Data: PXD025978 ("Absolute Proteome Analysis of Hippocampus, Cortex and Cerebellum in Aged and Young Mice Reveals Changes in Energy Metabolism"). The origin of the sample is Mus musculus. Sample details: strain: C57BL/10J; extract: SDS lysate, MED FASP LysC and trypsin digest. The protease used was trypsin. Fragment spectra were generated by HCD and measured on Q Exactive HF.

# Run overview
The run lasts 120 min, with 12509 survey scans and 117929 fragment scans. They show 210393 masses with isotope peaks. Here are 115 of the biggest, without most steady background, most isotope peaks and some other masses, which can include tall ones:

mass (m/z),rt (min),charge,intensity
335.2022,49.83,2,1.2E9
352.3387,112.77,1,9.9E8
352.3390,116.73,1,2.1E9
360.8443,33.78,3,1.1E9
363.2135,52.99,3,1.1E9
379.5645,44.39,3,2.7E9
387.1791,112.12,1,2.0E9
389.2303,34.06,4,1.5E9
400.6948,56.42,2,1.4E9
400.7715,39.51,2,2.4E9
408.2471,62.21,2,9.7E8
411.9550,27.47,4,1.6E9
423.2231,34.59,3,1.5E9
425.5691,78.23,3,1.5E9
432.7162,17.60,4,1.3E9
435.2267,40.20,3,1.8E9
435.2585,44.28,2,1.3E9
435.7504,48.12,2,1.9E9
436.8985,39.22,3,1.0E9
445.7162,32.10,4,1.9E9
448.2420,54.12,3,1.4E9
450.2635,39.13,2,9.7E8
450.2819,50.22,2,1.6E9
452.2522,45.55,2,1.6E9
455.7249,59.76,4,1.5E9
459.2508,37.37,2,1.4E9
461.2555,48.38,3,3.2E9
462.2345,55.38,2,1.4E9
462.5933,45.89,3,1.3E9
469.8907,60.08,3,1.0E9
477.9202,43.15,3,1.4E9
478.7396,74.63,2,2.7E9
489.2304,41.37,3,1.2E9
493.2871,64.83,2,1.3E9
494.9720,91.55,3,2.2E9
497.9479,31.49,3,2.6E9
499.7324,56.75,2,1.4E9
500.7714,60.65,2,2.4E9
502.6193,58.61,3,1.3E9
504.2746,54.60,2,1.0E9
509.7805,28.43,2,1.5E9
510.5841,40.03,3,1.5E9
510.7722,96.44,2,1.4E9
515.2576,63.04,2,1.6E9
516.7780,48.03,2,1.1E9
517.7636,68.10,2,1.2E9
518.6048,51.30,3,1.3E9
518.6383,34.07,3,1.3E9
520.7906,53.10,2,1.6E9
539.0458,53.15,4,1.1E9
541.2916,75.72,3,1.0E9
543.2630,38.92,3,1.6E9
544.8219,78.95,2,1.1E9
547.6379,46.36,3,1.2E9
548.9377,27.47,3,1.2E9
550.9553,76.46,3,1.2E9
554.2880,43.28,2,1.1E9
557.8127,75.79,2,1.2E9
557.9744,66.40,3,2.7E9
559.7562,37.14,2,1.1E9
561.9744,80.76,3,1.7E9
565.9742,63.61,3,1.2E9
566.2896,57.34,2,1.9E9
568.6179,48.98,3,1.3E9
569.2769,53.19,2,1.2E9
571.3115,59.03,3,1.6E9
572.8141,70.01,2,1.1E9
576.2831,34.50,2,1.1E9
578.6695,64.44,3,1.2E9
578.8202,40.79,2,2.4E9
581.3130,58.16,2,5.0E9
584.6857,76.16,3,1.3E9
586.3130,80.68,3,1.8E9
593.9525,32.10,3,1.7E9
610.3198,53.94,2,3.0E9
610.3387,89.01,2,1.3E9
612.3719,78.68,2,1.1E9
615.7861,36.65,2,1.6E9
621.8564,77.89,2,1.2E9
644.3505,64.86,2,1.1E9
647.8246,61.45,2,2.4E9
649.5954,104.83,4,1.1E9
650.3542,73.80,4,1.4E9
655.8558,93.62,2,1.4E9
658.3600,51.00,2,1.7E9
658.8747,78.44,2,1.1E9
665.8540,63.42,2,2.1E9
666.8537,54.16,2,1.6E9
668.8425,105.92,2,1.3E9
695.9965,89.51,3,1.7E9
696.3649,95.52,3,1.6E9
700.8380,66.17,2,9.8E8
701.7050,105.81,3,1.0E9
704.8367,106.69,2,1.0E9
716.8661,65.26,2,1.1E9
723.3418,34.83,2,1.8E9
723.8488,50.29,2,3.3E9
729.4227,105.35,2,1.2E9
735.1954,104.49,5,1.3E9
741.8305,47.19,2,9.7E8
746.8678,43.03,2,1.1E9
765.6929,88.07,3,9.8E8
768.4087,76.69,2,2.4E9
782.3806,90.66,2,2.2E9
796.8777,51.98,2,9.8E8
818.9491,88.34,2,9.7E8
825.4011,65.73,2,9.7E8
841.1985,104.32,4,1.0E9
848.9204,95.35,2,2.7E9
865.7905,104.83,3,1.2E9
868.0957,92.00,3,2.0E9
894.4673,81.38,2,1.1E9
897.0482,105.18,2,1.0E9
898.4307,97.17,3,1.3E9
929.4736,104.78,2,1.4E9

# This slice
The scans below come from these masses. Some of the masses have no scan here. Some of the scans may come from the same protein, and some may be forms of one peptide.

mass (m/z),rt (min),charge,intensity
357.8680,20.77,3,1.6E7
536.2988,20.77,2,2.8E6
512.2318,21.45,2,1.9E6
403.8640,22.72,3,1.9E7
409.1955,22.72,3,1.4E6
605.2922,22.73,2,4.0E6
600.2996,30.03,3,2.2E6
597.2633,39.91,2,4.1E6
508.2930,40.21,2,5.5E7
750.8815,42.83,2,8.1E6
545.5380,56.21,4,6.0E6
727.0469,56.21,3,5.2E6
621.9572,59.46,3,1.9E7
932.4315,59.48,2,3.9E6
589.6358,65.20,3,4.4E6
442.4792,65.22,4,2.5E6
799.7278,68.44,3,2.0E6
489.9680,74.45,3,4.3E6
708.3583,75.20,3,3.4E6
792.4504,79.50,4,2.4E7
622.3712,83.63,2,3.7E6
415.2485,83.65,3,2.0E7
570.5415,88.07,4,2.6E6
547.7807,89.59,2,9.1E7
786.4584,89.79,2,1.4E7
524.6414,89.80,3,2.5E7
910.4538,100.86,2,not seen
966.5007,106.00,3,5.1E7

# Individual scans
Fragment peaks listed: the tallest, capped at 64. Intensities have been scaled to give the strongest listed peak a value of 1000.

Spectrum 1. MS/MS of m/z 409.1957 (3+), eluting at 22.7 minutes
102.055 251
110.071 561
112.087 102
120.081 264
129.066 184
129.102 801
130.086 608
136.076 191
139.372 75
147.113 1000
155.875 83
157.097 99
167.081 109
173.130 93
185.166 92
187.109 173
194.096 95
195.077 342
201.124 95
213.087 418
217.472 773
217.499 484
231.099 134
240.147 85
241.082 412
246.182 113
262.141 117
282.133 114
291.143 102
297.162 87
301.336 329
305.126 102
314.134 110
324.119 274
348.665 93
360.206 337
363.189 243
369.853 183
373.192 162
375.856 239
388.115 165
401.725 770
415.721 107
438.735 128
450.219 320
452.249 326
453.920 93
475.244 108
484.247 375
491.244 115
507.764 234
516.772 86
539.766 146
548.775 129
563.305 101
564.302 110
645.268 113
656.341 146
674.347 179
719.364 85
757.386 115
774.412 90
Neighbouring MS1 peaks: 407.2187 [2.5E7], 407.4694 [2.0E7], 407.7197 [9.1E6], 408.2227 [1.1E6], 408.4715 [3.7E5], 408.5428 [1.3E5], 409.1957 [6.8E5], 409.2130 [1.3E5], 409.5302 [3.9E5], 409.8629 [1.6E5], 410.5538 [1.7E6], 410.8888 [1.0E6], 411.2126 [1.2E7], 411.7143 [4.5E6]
Likeliest peptide: EEM(ox)TRLSTDK
Conf.: almost certain
Source protein: V-type proton ATPase subunit C 1 (Atp6v1c1, Q9Z1G3)
Ions assigned: 102.055 a1, 112.087 Imm-R-NH3, 129.102 y1-H2O, 130.086 y1-NH3, 147.113 y1, 231.099 a2, 241.082 b2-H2O, 262.141 y2, 360.206 y6^2, 363.189 y3, 388.115 b3-H2O, 401.725 y7-H2O^2, 450.219 y4, 452.249 y8-CH4SO^2, 475.244 y8-H2O^2, 484.247 y8^2, 516.772 y9-CH4SO^2, 539.766 y9-H2O^2, 548.775 y9^2, 563.305 y5, 645.268 b5-H2O

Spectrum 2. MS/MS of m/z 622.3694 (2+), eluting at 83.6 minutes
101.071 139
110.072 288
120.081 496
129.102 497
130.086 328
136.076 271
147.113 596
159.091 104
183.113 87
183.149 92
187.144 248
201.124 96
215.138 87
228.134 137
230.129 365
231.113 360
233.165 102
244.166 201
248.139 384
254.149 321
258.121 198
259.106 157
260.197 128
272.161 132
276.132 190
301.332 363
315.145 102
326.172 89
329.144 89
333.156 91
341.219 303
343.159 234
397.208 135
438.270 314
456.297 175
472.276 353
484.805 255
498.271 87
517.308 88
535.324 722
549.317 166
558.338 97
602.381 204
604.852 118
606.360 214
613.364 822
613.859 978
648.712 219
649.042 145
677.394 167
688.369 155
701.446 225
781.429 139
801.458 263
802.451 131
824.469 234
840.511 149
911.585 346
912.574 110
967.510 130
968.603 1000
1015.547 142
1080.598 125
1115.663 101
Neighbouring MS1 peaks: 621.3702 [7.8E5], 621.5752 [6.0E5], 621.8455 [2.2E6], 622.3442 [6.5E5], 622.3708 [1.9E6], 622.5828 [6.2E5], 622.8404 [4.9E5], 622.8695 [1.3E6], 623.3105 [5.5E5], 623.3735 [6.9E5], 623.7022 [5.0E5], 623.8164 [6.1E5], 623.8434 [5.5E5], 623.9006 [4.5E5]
Likeliest peptide: QFGPLVRWLK
Conf.: almost certain
Source protein: V-type proton ATPase subunit C 1 (Atp6v1c1, Q9Z1G3)
Ions assigned: 101.071 a1, 120.081 Imm-F, 129.102 y1-H2O, 130.086 y1-NH3, 147.113 y1, 159.091 Imm-W, 248.139 a2, 258.121 b2-H2O, 259.106 b2-NH3, 260.197 y2, 276.132 b2, 315.145 b3-H2O, 333.156 b3, 456.297 y7^2, 484.805 y8^2, 549.317 b9^2, 558.338 y9^2, 602.381 y4, 613.364 precursor-H2O^2, 613.859 precursor-NH3^2, 701.446 y5, 781.429 b7-NH3, 911.585 y7, 967.510 b8-NH3, 968.603 y8, 1080.598 b9-NH3, 1115.663 y9

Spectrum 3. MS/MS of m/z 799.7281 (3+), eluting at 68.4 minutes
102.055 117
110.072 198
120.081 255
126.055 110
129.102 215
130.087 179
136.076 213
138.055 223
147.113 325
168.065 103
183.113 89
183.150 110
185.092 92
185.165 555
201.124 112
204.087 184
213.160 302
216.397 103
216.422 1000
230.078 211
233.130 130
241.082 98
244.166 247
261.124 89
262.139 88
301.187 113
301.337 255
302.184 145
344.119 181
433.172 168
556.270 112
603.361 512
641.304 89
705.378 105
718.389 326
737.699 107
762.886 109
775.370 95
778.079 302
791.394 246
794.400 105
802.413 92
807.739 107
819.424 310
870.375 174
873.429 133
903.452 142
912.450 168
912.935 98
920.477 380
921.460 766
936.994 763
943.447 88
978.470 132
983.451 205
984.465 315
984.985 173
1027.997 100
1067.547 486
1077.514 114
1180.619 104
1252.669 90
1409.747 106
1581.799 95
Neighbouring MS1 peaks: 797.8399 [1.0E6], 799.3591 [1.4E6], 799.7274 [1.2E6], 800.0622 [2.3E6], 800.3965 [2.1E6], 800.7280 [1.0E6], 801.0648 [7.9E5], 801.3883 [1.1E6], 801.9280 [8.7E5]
Likeliest peptide: no reliable match

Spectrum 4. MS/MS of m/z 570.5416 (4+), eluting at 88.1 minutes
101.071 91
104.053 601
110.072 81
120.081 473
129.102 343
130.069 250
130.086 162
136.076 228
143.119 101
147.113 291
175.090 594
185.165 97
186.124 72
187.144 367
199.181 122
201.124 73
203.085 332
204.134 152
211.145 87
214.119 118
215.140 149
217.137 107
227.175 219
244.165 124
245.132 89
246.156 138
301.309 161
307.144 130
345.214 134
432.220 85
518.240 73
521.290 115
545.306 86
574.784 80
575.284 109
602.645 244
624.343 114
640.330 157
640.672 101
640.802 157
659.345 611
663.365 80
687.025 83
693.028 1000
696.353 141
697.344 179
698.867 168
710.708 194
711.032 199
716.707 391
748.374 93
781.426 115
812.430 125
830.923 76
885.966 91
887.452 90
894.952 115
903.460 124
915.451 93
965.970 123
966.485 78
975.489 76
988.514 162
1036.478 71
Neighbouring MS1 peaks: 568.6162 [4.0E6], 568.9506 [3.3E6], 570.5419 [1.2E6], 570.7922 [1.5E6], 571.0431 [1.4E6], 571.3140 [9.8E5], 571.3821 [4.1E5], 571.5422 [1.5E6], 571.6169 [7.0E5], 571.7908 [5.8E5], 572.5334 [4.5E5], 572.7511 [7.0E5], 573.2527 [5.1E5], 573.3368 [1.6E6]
Likeliest peptide: MATGIEDSELRRTLQSLACGK
Conf.: almost certain
Source protein: Cullin-4A (Cul4a, Q3TCH7)
Ions assigned: 101.071 Imm-Q, 104.053 Imm-M, 129.102 y1-H2O, 130.086 y1-NH3, 147.113 y1, 175.090 a2, 186.124 y2-H2O, 187.144 int. TL-CO, 201.124 int. SL, 203.085 b2, 204.134 y2, 215.140 int. TL, 307.144 y3, 521.290 y14^3, 602.645 y16^3, 659.345 y18^3, 693.028 y19^3, 716.707 y20^3, 781.426 y14^2, 894.952 b16^2, 903.460 y16^2, 988.514 y18^2

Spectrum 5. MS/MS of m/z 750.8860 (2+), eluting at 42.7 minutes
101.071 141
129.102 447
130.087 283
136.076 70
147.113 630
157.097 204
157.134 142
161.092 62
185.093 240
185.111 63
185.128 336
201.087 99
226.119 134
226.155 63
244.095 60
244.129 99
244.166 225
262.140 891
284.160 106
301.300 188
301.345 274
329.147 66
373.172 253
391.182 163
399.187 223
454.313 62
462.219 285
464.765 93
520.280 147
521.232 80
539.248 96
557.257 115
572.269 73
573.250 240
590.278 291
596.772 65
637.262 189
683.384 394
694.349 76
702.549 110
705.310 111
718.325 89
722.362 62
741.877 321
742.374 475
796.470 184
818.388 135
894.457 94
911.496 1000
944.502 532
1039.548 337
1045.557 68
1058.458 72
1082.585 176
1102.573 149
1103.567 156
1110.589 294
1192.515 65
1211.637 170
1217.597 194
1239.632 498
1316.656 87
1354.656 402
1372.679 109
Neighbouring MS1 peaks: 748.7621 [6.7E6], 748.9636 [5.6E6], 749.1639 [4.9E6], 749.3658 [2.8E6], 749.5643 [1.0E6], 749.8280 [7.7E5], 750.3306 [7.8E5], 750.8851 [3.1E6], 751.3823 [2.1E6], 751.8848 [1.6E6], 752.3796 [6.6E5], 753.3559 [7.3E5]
Likeliest peptide: IALRNDLDQAEDK
Conf.: almost certain
Source protein: Isoform 3 of Rab GTPase-activating protein 1-like (Rabgap1l, A6H6A9-3) (or a close relative)
Ions assigned: 101.071 Imm-Q, 129.102 y1-H2O, 130.087 y1-NH3, 147.113 y1, 157.134 a2, 185.128 b2, 201.087 int. AE, 244.095 int. DQ, 244.129 y2-H2O, 262.140 y2, 329.147 int. QAE, 373.172 y3-H2O, 391.182 y3, 454.313 b4, 462.219 y4, 520.280 b9^2, 572.269 y5-H2O, 573.250 y5-NH3, 590.278 y5, 683.384 b6, 694.349 y12^2, 705.310 y6, 741.877 precursor-H2O^2, 742.374 precursor-NH3^2, 796.470 b7, 818.388 y7, 911.496 b8, 1039.548 b9, 1110.589 b10, 1211.637 a11, 1239.632 b11, 1354.656 b12

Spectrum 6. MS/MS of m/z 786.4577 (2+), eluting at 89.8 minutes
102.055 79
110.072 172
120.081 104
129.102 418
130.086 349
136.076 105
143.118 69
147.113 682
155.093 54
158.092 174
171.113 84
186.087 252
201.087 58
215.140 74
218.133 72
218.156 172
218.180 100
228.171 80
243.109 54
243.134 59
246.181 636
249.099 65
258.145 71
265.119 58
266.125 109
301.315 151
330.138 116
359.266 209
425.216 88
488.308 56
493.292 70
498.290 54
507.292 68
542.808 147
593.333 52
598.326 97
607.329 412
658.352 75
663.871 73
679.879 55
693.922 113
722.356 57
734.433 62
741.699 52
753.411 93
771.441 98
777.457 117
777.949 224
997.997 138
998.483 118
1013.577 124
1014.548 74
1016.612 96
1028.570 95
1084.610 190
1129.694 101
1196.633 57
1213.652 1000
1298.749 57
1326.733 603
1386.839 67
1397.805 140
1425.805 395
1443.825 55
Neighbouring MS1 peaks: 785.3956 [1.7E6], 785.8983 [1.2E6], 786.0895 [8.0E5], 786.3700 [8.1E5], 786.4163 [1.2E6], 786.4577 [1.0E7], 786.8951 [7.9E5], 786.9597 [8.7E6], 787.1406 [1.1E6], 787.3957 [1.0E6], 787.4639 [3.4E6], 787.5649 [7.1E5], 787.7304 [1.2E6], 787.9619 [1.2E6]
Likeliest peptide: NAGSLLTRSLAEIVK
Conf.: almost certain
Source protein: V-type proton ATPase subunit C 1 (Atp6v1c1, Q9Z1G3)
Ions assigned: 102.055 Imm-E, 129.102 y1-H2O, 130.086 y1-NH3, 147.113 y1, 158.092 a2, 186.087 b2, 201.087 int. AE, 215.140 int. LT, 228.171 y2-H2O, 243.109 b3, 243.134 int. EI, 246.181 y2, 258.145 int. GSL, 330.138 b4, 359.266 y3, 425.216 b5-H2O, 488.308 y4, 498.290 b10-H2O^2, 507.292 b10^2, 542.808 b11^2, 598.326 b12-H2O^2, 607.329 b12^2, 663.871 b13^2, 693.922 y13^2, 777.457 precursor-H2O^2, 777.949 precursor-NH3^2, 1013.577 b10, 1016.612 y9, 1084.610 b11, 1129.694 y10, 1196.633 b12-NH3, 1213.652 b12, 1298.749 a13, 1326.733 b13, 1386.839 y13, 1397.805 a14, 1425.805 b14

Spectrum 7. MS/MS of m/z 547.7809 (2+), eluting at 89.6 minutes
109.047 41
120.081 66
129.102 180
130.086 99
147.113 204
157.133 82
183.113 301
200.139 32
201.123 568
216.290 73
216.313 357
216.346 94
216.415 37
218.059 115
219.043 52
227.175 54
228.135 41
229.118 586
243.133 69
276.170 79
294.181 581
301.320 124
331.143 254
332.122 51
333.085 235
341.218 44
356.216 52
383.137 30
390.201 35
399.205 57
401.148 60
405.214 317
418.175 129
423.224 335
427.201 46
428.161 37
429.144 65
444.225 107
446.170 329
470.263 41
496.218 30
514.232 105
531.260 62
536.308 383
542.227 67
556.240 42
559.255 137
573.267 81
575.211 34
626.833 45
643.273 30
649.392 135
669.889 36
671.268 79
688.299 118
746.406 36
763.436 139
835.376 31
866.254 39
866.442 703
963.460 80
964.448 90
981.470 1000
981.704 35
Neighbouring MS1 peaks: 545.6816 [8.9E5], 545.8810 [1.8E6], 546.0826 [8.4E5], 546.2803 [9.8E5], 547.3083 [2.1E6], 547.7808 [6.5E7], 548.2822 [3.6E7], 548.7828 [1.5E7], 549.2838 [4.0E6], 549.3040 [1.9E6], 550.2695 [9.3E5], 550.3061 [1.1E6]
Likeliest peptide: IDCNLLEFK
Conf.: almost certain
Source protein: V-type proton ATPase subunit C 1 (Atp6v1c1, Q9Z1G3)
Ions assigned: 120.081 Imm-F, 129.102 y1-H2O, 130.086 y1-NH3, 147.113 y1, 200.139 int. NL-CO, 201.123 a2, 218.059 int. CN, 219.043 int. DC, 227.175 int. LL, 228.135 int. NL, 229.118 b2, 243.133 int. LE, 276.170 y2-H2O, 294.181 y2, 331.143 int. CNL, 333.085 int. DCN, 341.218 int. NLL, 356.216 int. LLE, 390.201 int. LEF, 405.214 y3-H2O, 418.175 a4, 423.224 y3, 428.161 b4-H2O, 429.144 b4-NH3, 444.225 int. CNLL, 446.170 b4, 470.263 int. NLLE, 531.260 a5, 536.308 y4, 542.227 b5-NH3, 559.255 b5, 649.392 y5, 746.406 y6-NH3, 763.436 y6, 866.442 y7, 963.460 y8-H2O, 964.448 y8-NH3, 981.470 y8

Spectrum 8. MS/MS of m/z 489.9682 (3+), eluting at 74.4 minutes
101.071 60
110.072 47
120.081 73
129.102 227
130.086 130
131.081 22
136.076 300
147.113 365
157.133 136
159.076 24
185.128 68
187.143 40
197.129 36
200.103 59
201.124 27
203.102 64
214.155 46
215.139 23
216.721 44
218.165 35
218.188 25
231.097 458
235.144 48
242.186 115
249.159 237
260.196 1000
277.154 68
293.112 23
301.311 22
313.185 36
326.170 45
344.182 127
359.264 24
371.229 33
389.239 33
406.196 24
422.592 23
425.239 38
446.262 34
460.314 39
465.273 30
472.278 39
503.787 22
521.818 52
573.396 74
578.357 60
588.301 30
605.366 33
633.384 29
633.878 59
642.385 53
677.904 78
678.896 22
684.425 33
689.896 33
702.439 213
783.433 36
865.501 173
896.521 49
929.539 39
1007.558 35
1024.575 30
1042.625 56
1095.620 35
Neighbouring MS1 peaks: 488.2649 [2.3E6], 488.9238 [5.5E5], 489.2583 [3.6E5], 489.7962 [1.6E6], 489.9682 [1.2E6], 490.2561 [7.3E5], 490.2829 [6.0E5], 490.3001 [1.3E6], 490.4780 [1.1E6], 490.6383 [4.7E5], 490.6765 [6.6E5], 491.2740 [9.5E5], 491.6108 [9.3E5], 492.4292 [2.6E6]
Likeliest peptide: LAQILAARELEIK
Conf.: almost certain
Source protein: Deubiquitinase OTUD6B (Otud6b, Q8K2H2)
Ions assigned: 101.071 Imm-Q, 129.102 y1-H2O, 130.086 y1-NH3, 147.113 y1, 157.133 a2, 185.128 b2, 200.103 int. AQ, 242.186 y2-H2O, 260.196 y2, 313.185 b3, 371.229 y3-H2O, 389.239 y3, 465.273 y8^2, 521.818 y9^2, 578.357 y10^2, 633.384 y11-H2O^2, 633.878 y11-NH3^2, 642.385 y11^2, 677.904 y12^2, 929.539 y8, 1042.625 y9
Probably mixed in: IYELTVLK/2 at m/z 489.80, with 277.154 b2, 359.264 y3, 406.196 b3, 460.314 y4, 573.396 y5, 702.439 y6, 865.501 y7

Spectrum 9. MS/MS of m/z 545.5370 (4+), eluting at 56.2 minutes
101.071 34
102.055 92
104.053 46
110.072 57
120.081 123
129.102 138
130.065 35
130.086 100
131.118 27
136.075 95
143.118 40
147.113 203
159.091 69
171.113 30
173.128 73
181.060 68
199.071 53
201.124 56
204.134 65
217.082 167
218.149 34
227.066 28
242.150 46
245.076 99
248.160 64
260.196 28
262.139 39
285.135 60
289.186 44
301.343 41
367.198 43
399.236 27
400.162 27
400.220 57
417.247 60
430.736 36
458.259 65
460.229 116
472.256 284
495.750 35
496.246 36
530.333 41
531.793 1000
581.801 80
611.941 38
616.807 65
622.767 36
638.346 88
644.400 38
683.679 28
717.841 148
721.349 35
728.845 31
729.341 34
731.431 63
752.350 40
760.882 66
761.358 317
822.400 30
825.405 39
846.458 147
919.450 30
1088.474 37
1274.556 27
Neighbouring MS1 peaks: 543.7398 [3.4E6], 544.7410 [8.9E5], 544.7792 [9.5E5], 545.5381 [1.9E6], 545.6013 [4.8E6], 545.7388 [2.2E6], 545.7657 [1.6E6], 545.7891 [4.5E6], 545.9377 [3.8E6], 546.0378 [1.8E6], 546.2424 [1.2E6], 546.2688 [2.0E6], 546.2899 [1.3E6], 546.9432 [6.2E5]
Likeliest peptide: IQELEHQRGALMNEIQAAK
Conf.: almost certain
Source protein: Isoform 3 of Rab GTPase-activating protein 1-like (Rabgap1l, A6H6A9-3)
Ions assigned: 101.071 Imm-Q, 102.055 Imm-E, 104.053 Imm-M, 110.072 Imm-H, 129.102 y1-H2O, 130.086 y1-NH3, 147.113 y1, 201.124 y2-NH3, 218.149 y2, 242.150 b2, 289.186 y3, 399.236 y4-H2O, 400.220 y4-NH3, 417.247 y4, 530.333 y5, 581.801 b10^2, 638.346 b11^2, 760.882 b13^2, 825.405 b14^2

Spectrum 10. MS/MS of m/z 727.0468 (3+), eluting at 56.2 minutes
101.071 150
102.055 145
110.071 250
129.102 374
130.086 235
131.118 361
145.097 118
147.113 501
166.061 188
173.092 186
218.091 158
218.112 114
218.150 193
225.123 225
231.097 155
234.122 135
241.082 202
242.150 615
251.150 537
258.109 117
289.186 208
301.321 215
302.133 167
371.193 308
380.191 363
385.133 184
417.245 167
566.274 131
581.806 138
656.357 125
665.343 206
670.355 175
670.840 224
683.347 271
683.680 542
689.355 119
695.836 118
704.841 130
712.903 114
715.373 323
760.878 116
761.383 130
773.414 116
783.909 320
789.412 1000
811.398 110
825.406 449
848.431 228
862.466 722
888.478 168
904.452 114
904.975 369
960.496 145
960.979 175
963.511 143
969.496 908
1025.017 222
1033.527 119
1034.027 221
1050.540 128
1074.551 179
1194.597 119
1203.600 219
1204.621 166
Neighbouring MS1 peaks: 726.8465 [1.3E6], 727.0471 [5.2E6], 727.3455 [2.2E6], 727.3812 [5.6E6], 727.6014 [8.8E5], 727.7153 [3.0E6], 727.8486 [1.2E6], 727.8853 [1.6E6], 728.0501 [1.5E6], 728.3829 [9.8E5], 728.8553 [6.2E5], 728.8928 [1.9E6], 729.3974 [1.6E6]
The same neutral mass as scan 9, at another charge and at about the same time. Recurring here: that scan's b2, b10^2, b13^2, b14^2, y1, y2, y3 and y4.
Likeliest peptide: IQELEHQRGALMNEIQAAK
Conf.: almost certain
Source protein: Isoform 3 of Rab GTPase-activating protein 1-like (Rabgap1l, A6H6A9-3)
Ions assigned: 101.071 Imm-Q, 102.055 Imm-E, 110.071 Imm-H, 129.102 y1-H2O, 130.086 y1-NH3, 145.097 y3^2, 147.113 y1, 218.150 y2, 225.123 b2-NH3, 242.150 b2, 258.109 int. QE, 289.186 y3, 371.193 b3, 417.245 y4, 581.806 b10^2, 689.355 y18^3, 760.878 b13^2, 761.383 b13^2 13C, 773.414 y7, 783.909 y14^2, 825.406 b14^2, 848.431 y15^2, 904.452 y8, 904.975 y16^2, 960.496 y17-H2O^2, 960.979 y17-NH3^2, 969.496 y17^2, 1025.017 y18-NH3^2, 1033.527 y18^2, 1034.027 y18^2 13C
Probably mixed in: IHEWVPPSTPYK/2 at m/z 727.38, with 251.150 b2, 380.191 b3, 566.274 b4, 665.343 b5, 789.412 y7, 888.478 y8, 1203.600 y10

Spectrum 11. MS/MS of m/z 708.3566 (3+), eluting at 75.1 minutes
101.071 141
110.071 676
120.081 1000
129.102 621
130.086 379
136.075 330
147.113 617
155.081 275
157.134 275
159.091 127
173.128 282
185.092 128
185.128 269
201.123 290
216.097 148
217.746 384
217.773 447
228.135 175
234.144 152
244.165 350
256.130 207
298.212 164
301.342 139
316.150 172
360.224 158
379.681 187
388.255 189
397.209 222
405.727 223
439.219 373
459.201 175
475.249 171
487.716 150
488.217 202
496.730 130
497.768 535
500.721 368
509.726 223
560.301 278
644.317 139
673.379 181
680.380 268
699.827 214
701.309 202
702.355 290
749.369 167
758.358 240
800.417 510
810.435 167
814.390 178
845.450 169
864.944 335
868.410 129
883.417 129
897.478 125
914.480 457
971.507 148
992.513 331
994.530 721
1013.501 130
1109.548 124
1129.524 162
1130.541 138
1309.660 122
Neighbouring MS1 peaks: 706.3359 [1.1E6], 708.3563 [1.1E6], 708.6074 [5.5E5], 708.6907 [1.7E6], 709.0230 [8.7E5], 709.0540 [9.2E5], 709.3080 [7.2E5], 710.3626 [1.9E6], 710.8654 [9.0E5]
Likeliest peptide: PGTTESGALSLDPSHIGDLQK
Conf.: almost certain
Source protein: FMR1-interacting protein NUFIP2 (Nufip2, Q5F2E7)
Ions assigned: 101.071 Imm-Q, 110.071 Imm-H, 129.102 y1-H2O, 130.086 y1-NH3, 147.113 y1, 155.081 b2, 216.097 int. SGA, 228.135 a3, 256.130 b3, 316.150 int. SLD, 388.255 y3, 397.209 y7-NH3^2, 405.727 y7^2, 497.768 y9^2, 560.301 y5, 673.379 y6, 701.309 b8, 702.355 precursor-H2O^3, 810.435 y7, 814.390 b9, 868.410 b18^2, 883.417 b10-H2O, 897.478 y8, 994.530 y9, 1013.501 y20^2, 1109.548 y10, 1129.524 b12, 1309.660 y12

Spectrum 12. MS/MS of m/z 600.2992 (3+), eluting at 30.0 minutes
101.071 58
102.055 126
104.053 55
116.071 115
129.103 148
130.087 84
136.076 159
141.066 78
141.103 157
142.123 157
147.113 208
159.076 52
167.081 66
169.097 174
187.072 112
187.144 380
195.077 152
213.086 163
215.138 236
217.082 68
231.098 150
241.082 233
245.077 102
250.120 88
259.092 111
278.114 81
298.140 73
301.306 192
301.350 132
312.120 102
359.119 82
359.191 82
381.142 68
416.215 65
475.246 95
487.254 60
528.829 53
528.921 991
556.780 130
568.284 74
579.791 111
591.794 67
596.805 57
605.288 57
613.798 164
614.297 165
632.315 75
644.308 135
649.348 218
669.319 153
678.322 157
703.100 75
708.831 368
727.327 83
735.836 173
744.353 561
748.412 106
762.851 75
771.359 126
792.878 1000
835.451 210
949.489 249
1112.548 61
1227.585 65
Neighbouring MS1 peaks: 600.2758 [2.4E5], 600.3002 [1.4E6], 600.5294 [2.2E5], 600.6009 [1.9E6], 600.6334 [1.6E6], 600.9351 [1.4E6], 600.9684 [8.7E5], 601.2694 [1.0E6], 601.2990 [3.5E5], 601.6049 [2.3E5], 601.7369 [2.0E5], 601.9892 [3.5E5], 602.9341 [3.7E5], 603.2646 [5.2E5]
Likeliest peptide: ITPAEETPRTSEAGPDK
Conf.: almost certain
Source protein: Cholesin (Chlsn, Q9CXL3)
Ions assigned: 102.055 Imm-E, 129.103 y1-H2O, 130.087 y1-NH3, 147.113 y1, 187.144 a2, 215.138 b2, 298.140 int. PAE, 359.191 y3, 416.215 y4, 487.254 y5, 528.921 y15^3, 579.791 y11^2, 644.308 y12^2, 708.831 y13^2, 735.836 y14-NH3^2, 744.353 y14^2, 792.878 y15^2
Probably mixed in: EEADENYNSVNTRMK/3 at m/z 600.60, with 259.092 b2, 649.348 y5, 748.412 y6, 835.451 y7, 949.489 y8, 1112.548 y9

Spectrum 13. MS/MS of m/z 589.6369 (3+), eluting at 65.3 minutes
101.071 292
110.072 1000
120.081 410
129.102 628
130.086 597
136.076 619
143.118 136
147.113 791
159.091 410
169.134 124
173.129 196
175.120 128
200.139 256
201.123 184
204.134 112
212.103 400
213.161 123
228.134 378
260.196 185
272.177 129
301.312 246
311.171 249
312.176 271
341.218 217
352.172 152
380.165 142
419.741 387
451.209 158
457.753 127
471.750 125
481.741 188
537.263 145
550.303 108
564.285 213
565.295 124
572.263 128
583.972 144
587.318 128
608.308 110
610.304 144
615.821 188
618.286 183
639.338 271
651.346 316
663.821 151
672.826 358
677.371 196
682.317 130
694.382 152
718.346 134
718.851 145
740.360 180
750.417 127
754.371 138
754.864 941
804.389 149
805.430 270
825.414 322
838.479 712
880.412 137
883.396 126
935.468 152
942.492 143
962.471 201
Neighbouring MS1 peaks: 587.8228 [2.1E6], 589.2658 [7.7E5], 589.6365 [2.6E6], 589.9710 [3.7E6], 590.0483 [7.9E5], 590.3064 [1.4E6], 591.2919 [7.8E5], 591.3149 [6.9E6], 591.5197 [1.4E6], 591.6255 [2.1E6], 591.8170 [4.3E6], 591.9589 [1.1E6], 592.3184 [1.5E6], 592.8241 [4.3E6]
Likeliest peptide: GGQHALLQHWSEYIK
Conf.: almost certain
Source protein: Cullin-4A (Cul4a, Q3TCH7)
Ions assigned: 101.071 Imm-Q, 110.072 Imm-H, 129.102 y1-H2O, 130.086 y1-NH3, 136.076 Imm-Y, 147.113 y1, 159.091 Imm-W, 260.196 y2, 311.171 y5-H2O^2, 352.172 a4, 380.165 b4, 451.209 b5, 471.750 b9^2, 481.741 y7^2, 537.263 y8-NH3^2, 564.285 b6, 583.972 precursor-NH3^3, 608.308 b11^2, 639.338 y5, 663.821 b12-H2O^2, 672.826 b12^2, 677.371 b7, 694.382 y11^2, 754.371 b13^2, 805.430 b8, 825.414 y6, 942.492 b9, 962.471 y7

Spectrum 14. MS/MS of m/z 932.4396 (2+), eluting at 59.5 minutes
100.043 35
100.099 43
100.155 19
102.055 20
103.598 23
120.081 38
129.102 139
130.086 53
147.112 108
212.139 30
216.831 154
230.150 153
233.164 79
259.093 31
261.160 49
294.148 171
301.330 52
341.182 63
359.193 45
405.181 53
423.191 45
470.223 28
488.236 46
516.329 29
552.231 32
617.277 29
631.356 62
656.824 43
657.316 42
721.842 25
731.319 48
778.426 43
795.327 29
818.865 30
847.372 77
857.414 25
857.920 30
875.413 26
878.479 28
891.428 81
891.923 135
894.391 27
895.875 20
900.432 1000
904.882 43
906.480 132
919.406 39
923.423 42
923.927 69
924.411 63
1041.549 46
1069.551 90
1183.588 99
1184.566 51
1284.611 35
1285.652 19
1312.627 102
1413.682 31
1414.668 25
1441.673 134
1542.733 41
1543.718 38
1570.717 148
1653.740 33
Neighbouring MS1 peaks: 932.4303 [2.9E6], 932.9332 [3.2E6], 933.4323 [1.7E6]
Likeliest peptide: FIVRDFQYNEEEM(ox)K
Conf.: highly likely
Source protein: V-type proton ATPase subunit C 1 (Atp6v1c1, Q9Z1G3)
Ions assigned: 102.055 Imm-E, 120.081 Imm-F, 129.102 y1-H2O, 130.086 y1-NH3, 147.112 y1, 230.150 y2-CH4SO, 233.164 a2, 261.160 b2, 294.148 y2, 359.193 y3-CH4SO, 405.181 y3-H2O, 423.191 y3, 488.236 y4-CH4SO, 516.329 b4, 552.231 y4, 617.277 y5-CH4SO, 631.356 b5, 656.824 b10^2, 731.319 y6-CH4SO, 778.426 b6, 795.327 y6, 900.432 precursor-CH4SO^2, 906.480 b7, 923.423 precursor-H2O^2, 923.927 precursor-NH3^2, 1041.549 a8, 1069.551 b8, 1183.588 b9, 1312.627 b10, 1413.682 a11, 1441.673 b11, 1570.717 b12

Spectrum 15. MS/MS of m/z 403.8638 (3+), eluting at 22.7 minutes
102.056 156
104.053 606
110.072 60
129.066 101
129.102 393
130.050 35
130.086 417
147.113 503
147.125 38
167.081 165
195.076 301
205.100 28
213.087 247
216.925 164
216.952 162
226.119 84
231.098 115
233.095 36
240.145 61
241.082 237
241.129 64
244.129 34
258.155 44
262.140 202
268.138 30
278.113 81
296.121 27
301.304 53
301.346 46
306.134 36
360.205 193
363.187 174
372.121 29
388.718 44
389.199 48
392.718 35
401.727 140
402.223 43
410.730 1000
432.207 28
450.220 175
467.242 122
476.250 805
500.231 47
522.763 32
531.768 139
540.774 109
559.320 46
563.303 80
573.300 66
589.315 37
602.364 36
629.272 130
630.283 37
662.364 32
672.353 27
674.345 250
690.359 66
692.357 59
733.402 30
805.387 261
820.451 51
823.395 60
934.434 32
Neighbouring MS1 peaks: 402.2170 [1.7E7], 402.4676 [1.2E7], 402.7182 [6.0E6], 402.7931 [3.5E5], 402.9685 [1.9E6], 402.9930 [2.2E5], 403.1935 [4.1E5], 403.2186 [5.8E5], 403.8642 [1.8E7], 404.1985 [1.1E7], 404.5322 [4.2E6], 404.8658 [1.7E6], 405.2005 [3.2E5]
Against scan 1, the neutral mass is about 16.00 Da lighter. Recurring here: scan 1's y1, y2, y3, y4, y5 and y6^2. Moved by the same mass, divided by the ion's charge: that scan's y8^2 to 476.250, y9^2 to 540.774.
Likeliest peptide: EEMTRLSTDK
Conf.: almost certain
Source protein: V-type proton ATPase subunit C 1 (Atp6v1c1, Q9Z1G3)
Ions assigned: 102.056 a1, 104.053 Imm-M, 129.102 y1-H2O, 130.086 y1-NH3, 147.113 y1, 205.100 int. MT-CO, 231.098 a2, 233.095 int. MT, 240.145 int. TR-H2O, 241.082 b2-H2O, 244.129 y2-H2O, 258.155 int. TR, 262.140 y2, 360.205 y6^2, 363.187 y3, 372.121 b3-H2O, 389.199 int. MTR, 401.727 y7-H2O^2, 410.730 y7^2, 432.207 y4-H2O, 450.220 y4, 467.242 y8-H2O^2, 476.250 y8^2, 531.768 y9-H2O^2, 540.774 y9^2, 563.303 y5, 629.272 b5-H2O, 820.451 y7

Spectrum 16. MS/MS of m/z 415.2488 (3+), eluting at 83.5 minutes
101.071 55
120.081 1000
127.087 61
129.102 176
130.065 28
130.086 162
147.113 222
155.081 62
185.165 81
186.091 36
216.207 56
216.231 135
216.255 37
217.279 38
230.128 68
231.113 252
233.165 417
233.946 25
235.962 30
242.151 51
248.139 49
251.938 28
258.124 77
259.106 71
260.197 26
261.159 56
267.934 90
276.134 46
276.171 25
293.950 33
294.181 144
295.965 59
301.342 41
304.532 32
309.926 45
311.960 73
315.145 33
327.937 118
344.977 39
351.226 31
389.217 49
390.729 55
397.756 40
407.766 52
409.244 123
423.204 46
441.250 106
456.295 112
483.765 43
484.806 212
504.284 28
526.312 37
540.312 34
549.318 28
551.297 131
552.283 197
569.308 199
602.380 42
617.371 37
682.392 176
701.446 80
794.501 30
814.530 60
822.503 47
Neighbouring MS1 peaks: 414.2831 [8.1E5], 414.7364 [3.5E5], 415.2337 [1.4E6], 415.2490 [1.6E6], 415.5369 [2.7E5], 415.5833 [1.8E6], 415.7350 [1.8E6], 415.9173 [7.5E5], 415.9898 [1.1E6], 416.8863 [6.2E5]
Same neutral mass as scan 2, at another charge and at about the same time. The peaks in common include that scan's b2, b9^2, y1, y2, y4, y5, y7^2 and y8^2.
Likeliest peptide: QFGPLVRWLK
Conf.: almost certain
Source protein: V-type proton ATPase subunit C 1 (Atp6v1c1, Q9Z1G3)
Ions assigned: 101.071 a1, 120.081 Imm-F, 127.087 int. GP-CO, 129.102 y1-H2O, 130.086 y1-NH3, 147.113 y1, 155.081 int. GP, 248.139 a2, 258.124 b2-H2O, 259.106 b2-NH3, 260.197 y2, 276.134 b2, 304.532 y7^3, 315.145 b3-H2O, 351.226 y5^2, 390.729 b7-H2O^2, 407.766 y6^2, 409.244 precursor-H2O^3, 456.295 y7^2, 483.765 b8-H2O^2, 484.806 y8^2, 540.312 b9-H2O^2, 549.318 b9^2, 602.380 y4, 701.446 y5, 814.530 y6

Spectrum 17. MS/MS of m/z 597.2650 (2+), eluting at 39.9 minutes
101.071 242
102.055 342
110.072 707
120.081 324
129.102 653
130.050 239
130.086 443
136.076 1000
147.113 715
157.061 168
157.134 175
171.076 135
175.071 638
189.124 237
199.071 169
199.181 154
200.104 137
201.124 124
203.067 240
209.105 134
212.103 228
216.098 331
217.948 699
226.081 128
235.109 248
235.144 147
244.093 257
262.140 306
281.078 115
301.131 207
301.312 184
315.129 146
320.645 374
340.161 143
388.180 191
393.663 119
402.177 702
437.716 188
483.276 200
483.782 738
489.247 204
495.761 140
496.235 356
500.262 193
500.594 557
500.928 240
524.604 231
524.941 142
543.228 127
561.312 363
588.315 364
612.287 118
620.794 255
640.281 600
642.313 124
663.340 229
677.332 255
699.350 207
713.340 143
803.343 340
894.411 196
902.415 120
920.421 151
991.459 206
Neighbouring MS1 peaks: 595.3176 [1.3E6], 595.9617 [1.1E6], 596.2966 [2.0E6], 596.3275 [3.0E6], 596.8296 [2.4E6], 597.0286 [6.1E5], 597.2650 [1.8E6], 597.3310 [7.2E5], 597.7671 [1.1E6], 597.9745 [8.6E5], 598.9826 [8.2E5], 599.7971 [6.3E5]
Likeliest peptide: DSPNQYHYVA
Conf.: about even
Source protein: Cullin-4A (Cul4a, Q3TCH7), if the peptide is right
Ions assigned: 101.071 Imm-Q, 110.072 Imm-H, 136.076 Imm-Y, 175.071 a2, 189.124 y2, 203.067 b2, 340.161 int. PNQ, 489.247 y4, 496.235 y8^2, 543.228 int. NQYH, 640.281 int. PNQYH, 803.343 int. PNQYHY, 894.411 y7, 991.459 y8

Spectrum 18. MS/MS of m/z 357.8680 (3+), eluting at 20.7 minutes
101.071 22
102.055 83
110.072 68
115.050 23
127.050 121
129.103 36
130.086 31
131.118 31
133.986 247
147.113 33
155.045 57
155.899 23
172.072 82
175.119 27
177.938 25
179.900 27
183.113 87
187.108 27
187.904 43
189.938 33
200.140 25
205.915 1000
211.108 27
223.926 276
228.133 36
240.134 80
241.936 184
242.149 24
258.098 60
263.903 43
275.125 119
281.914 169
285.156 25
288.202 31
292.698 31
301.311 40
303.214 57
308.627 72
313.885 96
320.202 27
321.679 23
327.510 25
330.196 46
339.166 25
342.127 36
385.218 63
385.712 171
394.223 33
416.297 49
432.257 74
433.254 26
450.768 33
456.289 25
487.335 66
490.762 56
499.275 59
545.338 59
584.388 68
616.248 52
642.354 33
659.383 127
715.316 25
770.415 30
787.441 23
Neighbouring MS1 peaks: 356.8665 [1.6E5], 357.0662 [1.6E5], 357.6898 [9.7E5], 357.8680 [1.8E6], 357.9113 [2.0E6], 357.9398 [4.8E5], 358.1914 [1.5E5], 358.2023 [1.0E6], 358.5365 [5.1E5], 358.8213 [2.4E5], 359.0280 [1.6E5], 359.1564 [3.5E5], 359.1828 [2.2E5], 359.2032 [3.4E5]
Likeliest peptide: GNLQNLERK
Conf.: almost certain
Source protein: V-type proton ATPase subunit C 1 (Atp6v1c1, Q9Z1G3)
Ions assigned: 101.071 Imm-Q, 102.055 Imm-E, 129.103 y1-H2O, 130.086 y1-NH3, 147.113 y1, 155.045 b2-NH3, 172.072 b2, 285.156 b3, 303.214 y2, 321.679 y5-NH3^2, 330.196 y5^2, 385.218 y6-H2O^2, 385.712 y6-NH3^2, 394.223 y6^2, 432.257 y3, 450.768 y7^2, 499.275 y8-NH3^2, 545.338 y4, 642.354 y5-NH3, 659.383 y5, 770.415 y6-NH3, 787.441 y6
Probably mixed in: HHPEDVEPALRK/4 at m/z 357.69, with 275.125 b2, 416.297 y3, 487.335 y4, 584.388 y5, 616.248 b5, 715.316 b6

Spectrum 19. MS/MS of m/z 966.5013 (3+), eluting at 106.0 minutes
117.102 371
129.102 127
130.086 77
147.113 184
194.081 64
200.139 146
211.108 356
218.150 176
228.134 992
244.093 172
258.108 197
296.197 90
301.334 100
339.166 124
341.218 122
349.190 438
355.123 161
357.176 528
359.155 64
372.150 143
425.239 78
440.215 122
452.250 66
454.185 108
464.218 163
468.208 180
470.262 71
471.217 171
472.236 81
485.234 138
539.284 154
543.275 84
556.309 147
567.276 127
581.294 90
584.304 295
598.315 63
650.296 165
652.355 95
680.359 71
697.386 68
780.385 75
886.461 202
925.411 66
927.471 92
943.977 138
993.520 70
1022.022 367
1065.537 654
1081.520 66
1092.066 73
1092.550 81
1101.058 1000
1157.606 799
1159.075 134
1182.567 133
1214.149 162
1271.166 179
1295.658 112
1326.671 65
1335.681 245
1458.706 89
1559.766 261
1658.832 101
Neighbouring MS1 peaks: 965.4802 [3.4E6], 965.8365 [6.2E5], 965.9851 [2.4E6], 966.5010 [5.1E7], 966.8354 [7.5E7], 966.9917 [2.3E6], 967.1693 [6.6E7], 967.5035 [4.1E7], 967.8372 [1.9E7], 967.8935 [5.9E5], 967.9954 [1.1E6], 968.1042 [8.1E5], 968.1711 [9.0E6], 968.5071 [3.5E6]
Likeliest peptide: VQENLLASGVDLVTYITRFQWDMAK
Conf.: almost certain
Source protein: V-type proton ATPase subunit C 1 (Atp6v1c1, Q9Z1G3)
Ions assigned: 129.102 y1-H2O, 130.086 y1-NH3, 147.113 y1, 200.139 a2, 211.108 b2-NH3, 218.150 y2, 228.134 b2, 244.093 int. EN, 258.108 int. QE, 339.166 b3-H2O, 341.218 int. NLL, 349.190 y3, 357.176 b3, 359.155 int. SGVD, 372.150 int. QEN, 464.218 y4, 470.262 int. ENLL, 471.217 b4, 485.234 int. QENL, 556.309 a5, 567.276 b5-NH3, 584.304 b5, 650.296 y5, 680.359 b6-NH3, 697.386 b6, 780.385 y12^2, 886.461 y14^2, 925.411 y7, 943.977 y15^2, 993.520 y16^2, 1022.022 y17^2, 1065.537 y18^2, 1081.520 y8, 1092.550 y19-NH3^2, 1101.058 y19^2, 1157.606 y20^2, 1182.567 y9, 1214.149 y21^2, 1271.166 y22^2, 1295.658 y10, 1326.671 y23-H2O^2, 1335.681 y23^2, 1458.706 y11, 1559.766 y12, 1658.832 y13

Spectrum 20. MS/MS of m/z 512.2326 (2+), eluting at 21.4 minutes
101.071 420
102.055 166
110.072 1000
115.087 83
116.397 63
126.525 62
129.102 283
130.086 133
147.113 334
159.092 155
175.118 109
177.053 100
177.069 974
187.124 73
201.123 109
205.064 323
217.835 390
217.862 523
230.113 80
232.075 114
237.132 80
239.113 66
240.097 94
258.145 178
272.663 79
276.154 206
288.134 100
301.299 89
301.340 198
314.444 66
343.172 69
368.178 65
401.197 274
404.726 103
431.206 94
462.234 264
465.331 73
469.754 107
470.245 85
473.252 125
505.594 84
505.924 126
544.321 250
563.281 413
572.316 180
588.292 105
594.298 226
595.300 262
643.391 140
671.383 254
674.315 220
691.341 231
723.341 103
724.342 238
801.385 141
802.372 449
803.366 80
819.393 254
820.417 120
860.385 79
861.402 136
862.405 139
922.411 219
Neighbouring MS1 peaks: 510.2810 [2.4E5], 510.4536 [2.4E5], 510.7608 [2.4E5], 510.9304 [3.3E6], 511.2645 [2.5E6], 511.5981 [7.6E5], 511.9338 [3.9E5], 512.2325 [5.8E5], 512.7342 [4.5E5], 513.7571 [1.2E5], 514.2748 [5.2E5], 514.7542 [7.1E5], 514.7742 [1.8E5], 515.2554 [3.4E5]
Likeliest peptide: TCQQTWEK
Conf.: almost certain
Source protein: V-type proton ATPase subunit C 1 (Atp6v1c1, Q9Z1G3)
Ions assigned: 101.071 Imm-Q, 102.055 Imm-E, 129.102 y1-H2O, 130.086 y1-NH3, 147.113 y1, 159.092 Imm-W, 177.069 a2, 205.064 b2, 258.145 y2-H2O, 276.154 y2, 401.197 y6-H2O^2, 462.234 y3, 563.281 y4, 674.315 y5-NH3, 691.341 y5, 801.385 y6-H2O, 802.372 y6-NH3, 819.393 y6, 922.411 y7
Probably mixed in: SRTQVVHESFQGR/3 at m/z 510.93, with 175.118 y1, 572.316 b5, 594.298 y5, 671.383 b6, 723.341 y6

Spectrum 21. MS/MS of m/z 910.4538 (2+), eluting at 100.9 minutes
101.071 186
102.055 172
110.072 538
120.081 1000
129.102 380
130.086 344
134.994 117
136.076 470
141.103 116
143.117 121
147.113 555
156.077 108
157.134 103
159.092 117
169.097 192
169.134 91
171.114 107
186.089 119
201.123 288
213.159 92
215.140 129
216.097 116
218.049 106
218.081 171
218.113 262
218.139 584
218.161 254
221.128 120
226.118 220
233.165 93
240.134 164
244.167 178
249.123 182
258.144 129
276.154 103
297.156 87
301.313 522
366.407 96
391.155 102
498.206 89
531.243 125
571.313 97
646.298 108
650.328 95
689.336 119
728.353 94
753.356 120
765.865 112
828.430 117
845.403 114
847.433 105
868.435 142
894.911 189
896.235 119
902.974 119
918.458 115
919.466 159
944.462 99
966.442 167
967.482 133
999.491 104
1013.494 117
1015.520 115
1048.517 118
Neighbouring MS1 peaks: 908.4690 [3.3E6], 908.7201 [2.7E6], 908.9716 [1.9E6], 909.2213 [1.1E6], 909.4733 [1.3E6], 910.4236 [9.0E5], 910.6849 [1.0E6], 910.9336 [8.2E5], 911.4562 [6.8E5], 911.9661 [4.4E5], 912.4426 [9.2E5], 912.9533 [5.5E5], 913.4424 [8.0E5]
Likeliest peptide: unknown

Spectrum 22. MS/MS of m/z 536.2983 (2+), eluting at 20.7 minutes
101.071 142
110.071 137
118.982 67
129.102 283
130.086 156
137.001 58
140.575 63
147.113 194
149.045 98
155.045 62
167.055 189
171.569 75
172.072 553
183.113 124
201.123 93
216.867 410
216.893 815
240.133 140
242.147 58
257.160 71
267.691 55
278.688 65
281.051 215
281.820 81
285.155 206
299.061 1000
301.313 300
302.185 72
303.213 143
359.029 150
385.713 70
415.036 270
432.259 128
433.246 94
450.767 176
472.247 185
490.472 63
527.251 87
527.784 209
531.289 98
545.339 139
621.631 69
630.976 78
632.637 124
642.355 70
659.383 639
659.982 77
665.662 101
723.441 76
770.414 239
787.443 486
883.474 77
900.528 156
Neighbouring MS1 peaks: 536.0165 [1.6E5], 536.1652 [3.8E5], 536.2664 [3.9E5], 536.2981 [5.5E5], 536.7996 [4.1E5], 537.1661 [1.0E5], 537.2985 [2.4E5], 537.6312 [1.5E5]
Same neutral mass as scan 18, at another charge and at about the same time. The peaks in common include that scan's b3, y1, y2, y3, y4, y5, y6 and y7^2.
Likeliest peptide: GNLQNLERK
Conf.: almost certain
Source protein: V-type proton ATPase subunit C 1 (Atp6v1c1, Q9Z1G3)
Ions assigned: 101.071 Imm-Q, 129.102 y1-H2O, 130.086 y1-NH3, 147.113 y1, 155.045 b2-NH3, 172.072 b2, 257.160 a3, 285.155 b3, 303.213 y2, 385.713 y6-NH3^2, 432.259 y3, 450.767 y7^2, 527.251 b5, 527.784 precursor-NH3^2, 545.339 y4, 642.355 y5-NH3, 659.383 y5, 770.414 y6-NH3, 787.443 y6, 900.528 y7

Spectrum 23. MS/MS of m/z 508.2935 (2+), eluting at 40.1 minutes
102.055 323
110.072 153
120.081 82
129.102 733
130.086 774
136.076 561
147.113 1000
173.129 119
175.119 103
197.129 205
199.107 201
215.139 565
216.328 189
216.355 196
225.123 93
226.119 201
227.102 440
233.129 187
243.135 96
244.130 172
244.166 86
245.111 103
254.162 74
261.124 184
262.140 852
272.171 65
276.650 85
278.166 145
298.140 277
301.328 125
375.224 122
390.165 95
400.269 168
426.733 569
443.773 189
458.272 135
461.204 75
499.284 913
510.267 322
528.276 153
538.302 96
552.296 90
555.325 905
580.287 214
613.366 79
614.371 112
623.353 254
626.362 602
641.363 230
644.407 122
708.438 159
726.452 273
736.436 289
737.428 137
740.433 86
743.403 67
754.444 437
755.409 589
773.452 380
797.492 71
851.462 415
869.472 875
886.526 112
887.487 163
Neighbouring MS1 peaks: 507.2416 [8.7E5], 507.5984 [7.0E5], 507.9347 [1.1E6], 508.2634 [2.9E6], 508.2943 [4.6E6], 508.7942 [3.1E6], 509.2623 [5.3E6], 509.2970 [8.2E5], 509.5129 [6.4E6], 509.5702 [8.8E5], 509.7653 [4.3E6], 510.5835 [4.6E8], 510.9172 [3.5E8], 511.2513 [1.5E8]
Likeliest peptide: ELERILDK
Conf.: more likely than not
Next best: ELERLIDK (less likely)
Leucine and isoleucine cannot be told apart here.
Source protein: Cullin-4A (Cul4a, Q3TCH7) (or a close relative)
Ions assigned for the first candidate: 102.055 a1, 129.102 y1-H2O, 130.086 y1-NH3, 147.113 y1, 215.139 a2, 225.123 b2-H2O, 243.135 b2, 244.130 y2-H2O, 245.111 y2-NH3, 262.140 y2, 375.224 y3, 426.733 b7-NH3^2, 443.773 y7^2, 499.284 precursor-H2O^2, 510.267 b4-H2O, 528.276 b4, 613.366 a5, 623.353 b5-H2O, 641.363 b5, 644.407 y5, 726.452 a6, 736.436 b6-H2O, 737.428 b6-NH3, 754.444 b6, 773.452 y6, 851.462 b7-H2O, 869.472 b7, 886.526 y7

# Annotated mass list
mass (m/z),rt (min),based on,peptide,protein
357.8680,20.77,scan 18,GNLQNLERK,Atp6v1c1
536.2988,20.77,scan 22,GNLQNLERK,Atp6v1c1
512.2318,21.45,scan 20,TCQQTWEK,Atp6v1c1
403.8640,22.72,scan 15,EEMTRLSTDK,Atp6v1c1
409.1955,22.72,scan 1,EEM(ox)TRLSTDK,Atp6v1c1
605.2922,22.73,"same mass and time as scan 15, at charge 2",EEMTRLSTDK,Atp6v1c1
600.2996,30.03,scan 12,ITPAEETPRTSEAGPDK,Chlsn
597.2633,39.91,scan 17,DSPNQYHYVA (uncertain),"Cul4a, if the peptide is right"
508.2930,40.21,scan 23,ELERILDK (I or L uncertain),Cul4a (or a close relative)
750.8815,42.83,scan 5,IALRNDLDQAEDK,Rabgap1l (or a close relative)
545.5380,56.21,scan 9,IQELEHQRGALMNEIQAAK,Rabgap1l
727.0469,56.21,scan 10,IQELEHQRGALMNEIQAAK,Rabgap1l
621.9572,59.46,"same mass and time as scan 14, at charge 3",FIVRDFQYNEEEM(ox)K,Atp6v1c1
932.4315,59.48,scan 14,FIVRDFQYNEEEM(ox)K,Atp6v1c1
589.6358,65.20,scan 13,GGQHALLQHWSEYIK,Cul4a
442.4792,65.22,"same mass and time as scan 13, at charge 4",GGQHALLQHWSEYIK,Cul4a
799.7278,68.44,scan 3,unknown,-
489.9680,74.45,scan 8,LAQILAARELEIK,Otud6b
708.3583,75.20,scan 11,PGTTESGALSLDPSHIGDLQK,Nufip2
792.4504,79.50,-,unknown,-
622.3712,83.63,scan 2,QFGPLVRWLK,Atp6v1c1
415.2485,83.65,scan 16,QFGPLVRWLK,Atp6v1c1
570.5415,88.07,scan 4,MATGIEDSELRRTLQSLACGK,Cul4a
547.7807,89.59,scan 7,IDCNLLEFK,Atp6v1c1
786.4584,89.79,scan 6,NAGSLLTRSLAEIVK,Atp6v1c1
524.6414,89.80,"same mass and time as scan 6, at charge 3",NAGSLLTRSLAEIVK,Atp6v1c1
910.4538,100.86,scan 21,unknown,-
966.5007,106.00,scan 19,VQENLLASGVDLVTYITRFQWDMAK,Atp6v1c1

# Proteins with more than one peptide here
- Scans 1, 2, 6, 7, 14, 15, 16, 18, 19, 20 and 22: 8 peptides of V-type proton ATPase subunit C 1 (Atp6v1c1, Q9Z1G3). These scans cover residues 14-21, 87-111, 148-171, 246-259, 263-272, 275-284 and 374-382 of its 382 residues.
- Scans 4, 13 and 23: 3 peptides of Cullin-4A (Cul4a, Q3TCH7). These scans cover residues 331-345, 428-435 and 615-635 of its 759 residues. 1 of the peptides could also come from a close relative. Scan 17 may belong here too.
- Scans 5, 9 and 10: 2 peptides of Isoform 3 of Rab GTPase-activating protein 1-like (Rabgap1l, A6H6A9-3). These scans cover residues 159-171 and 319-337 of its 370 residues. 1 of the peptides could also come from a close relative.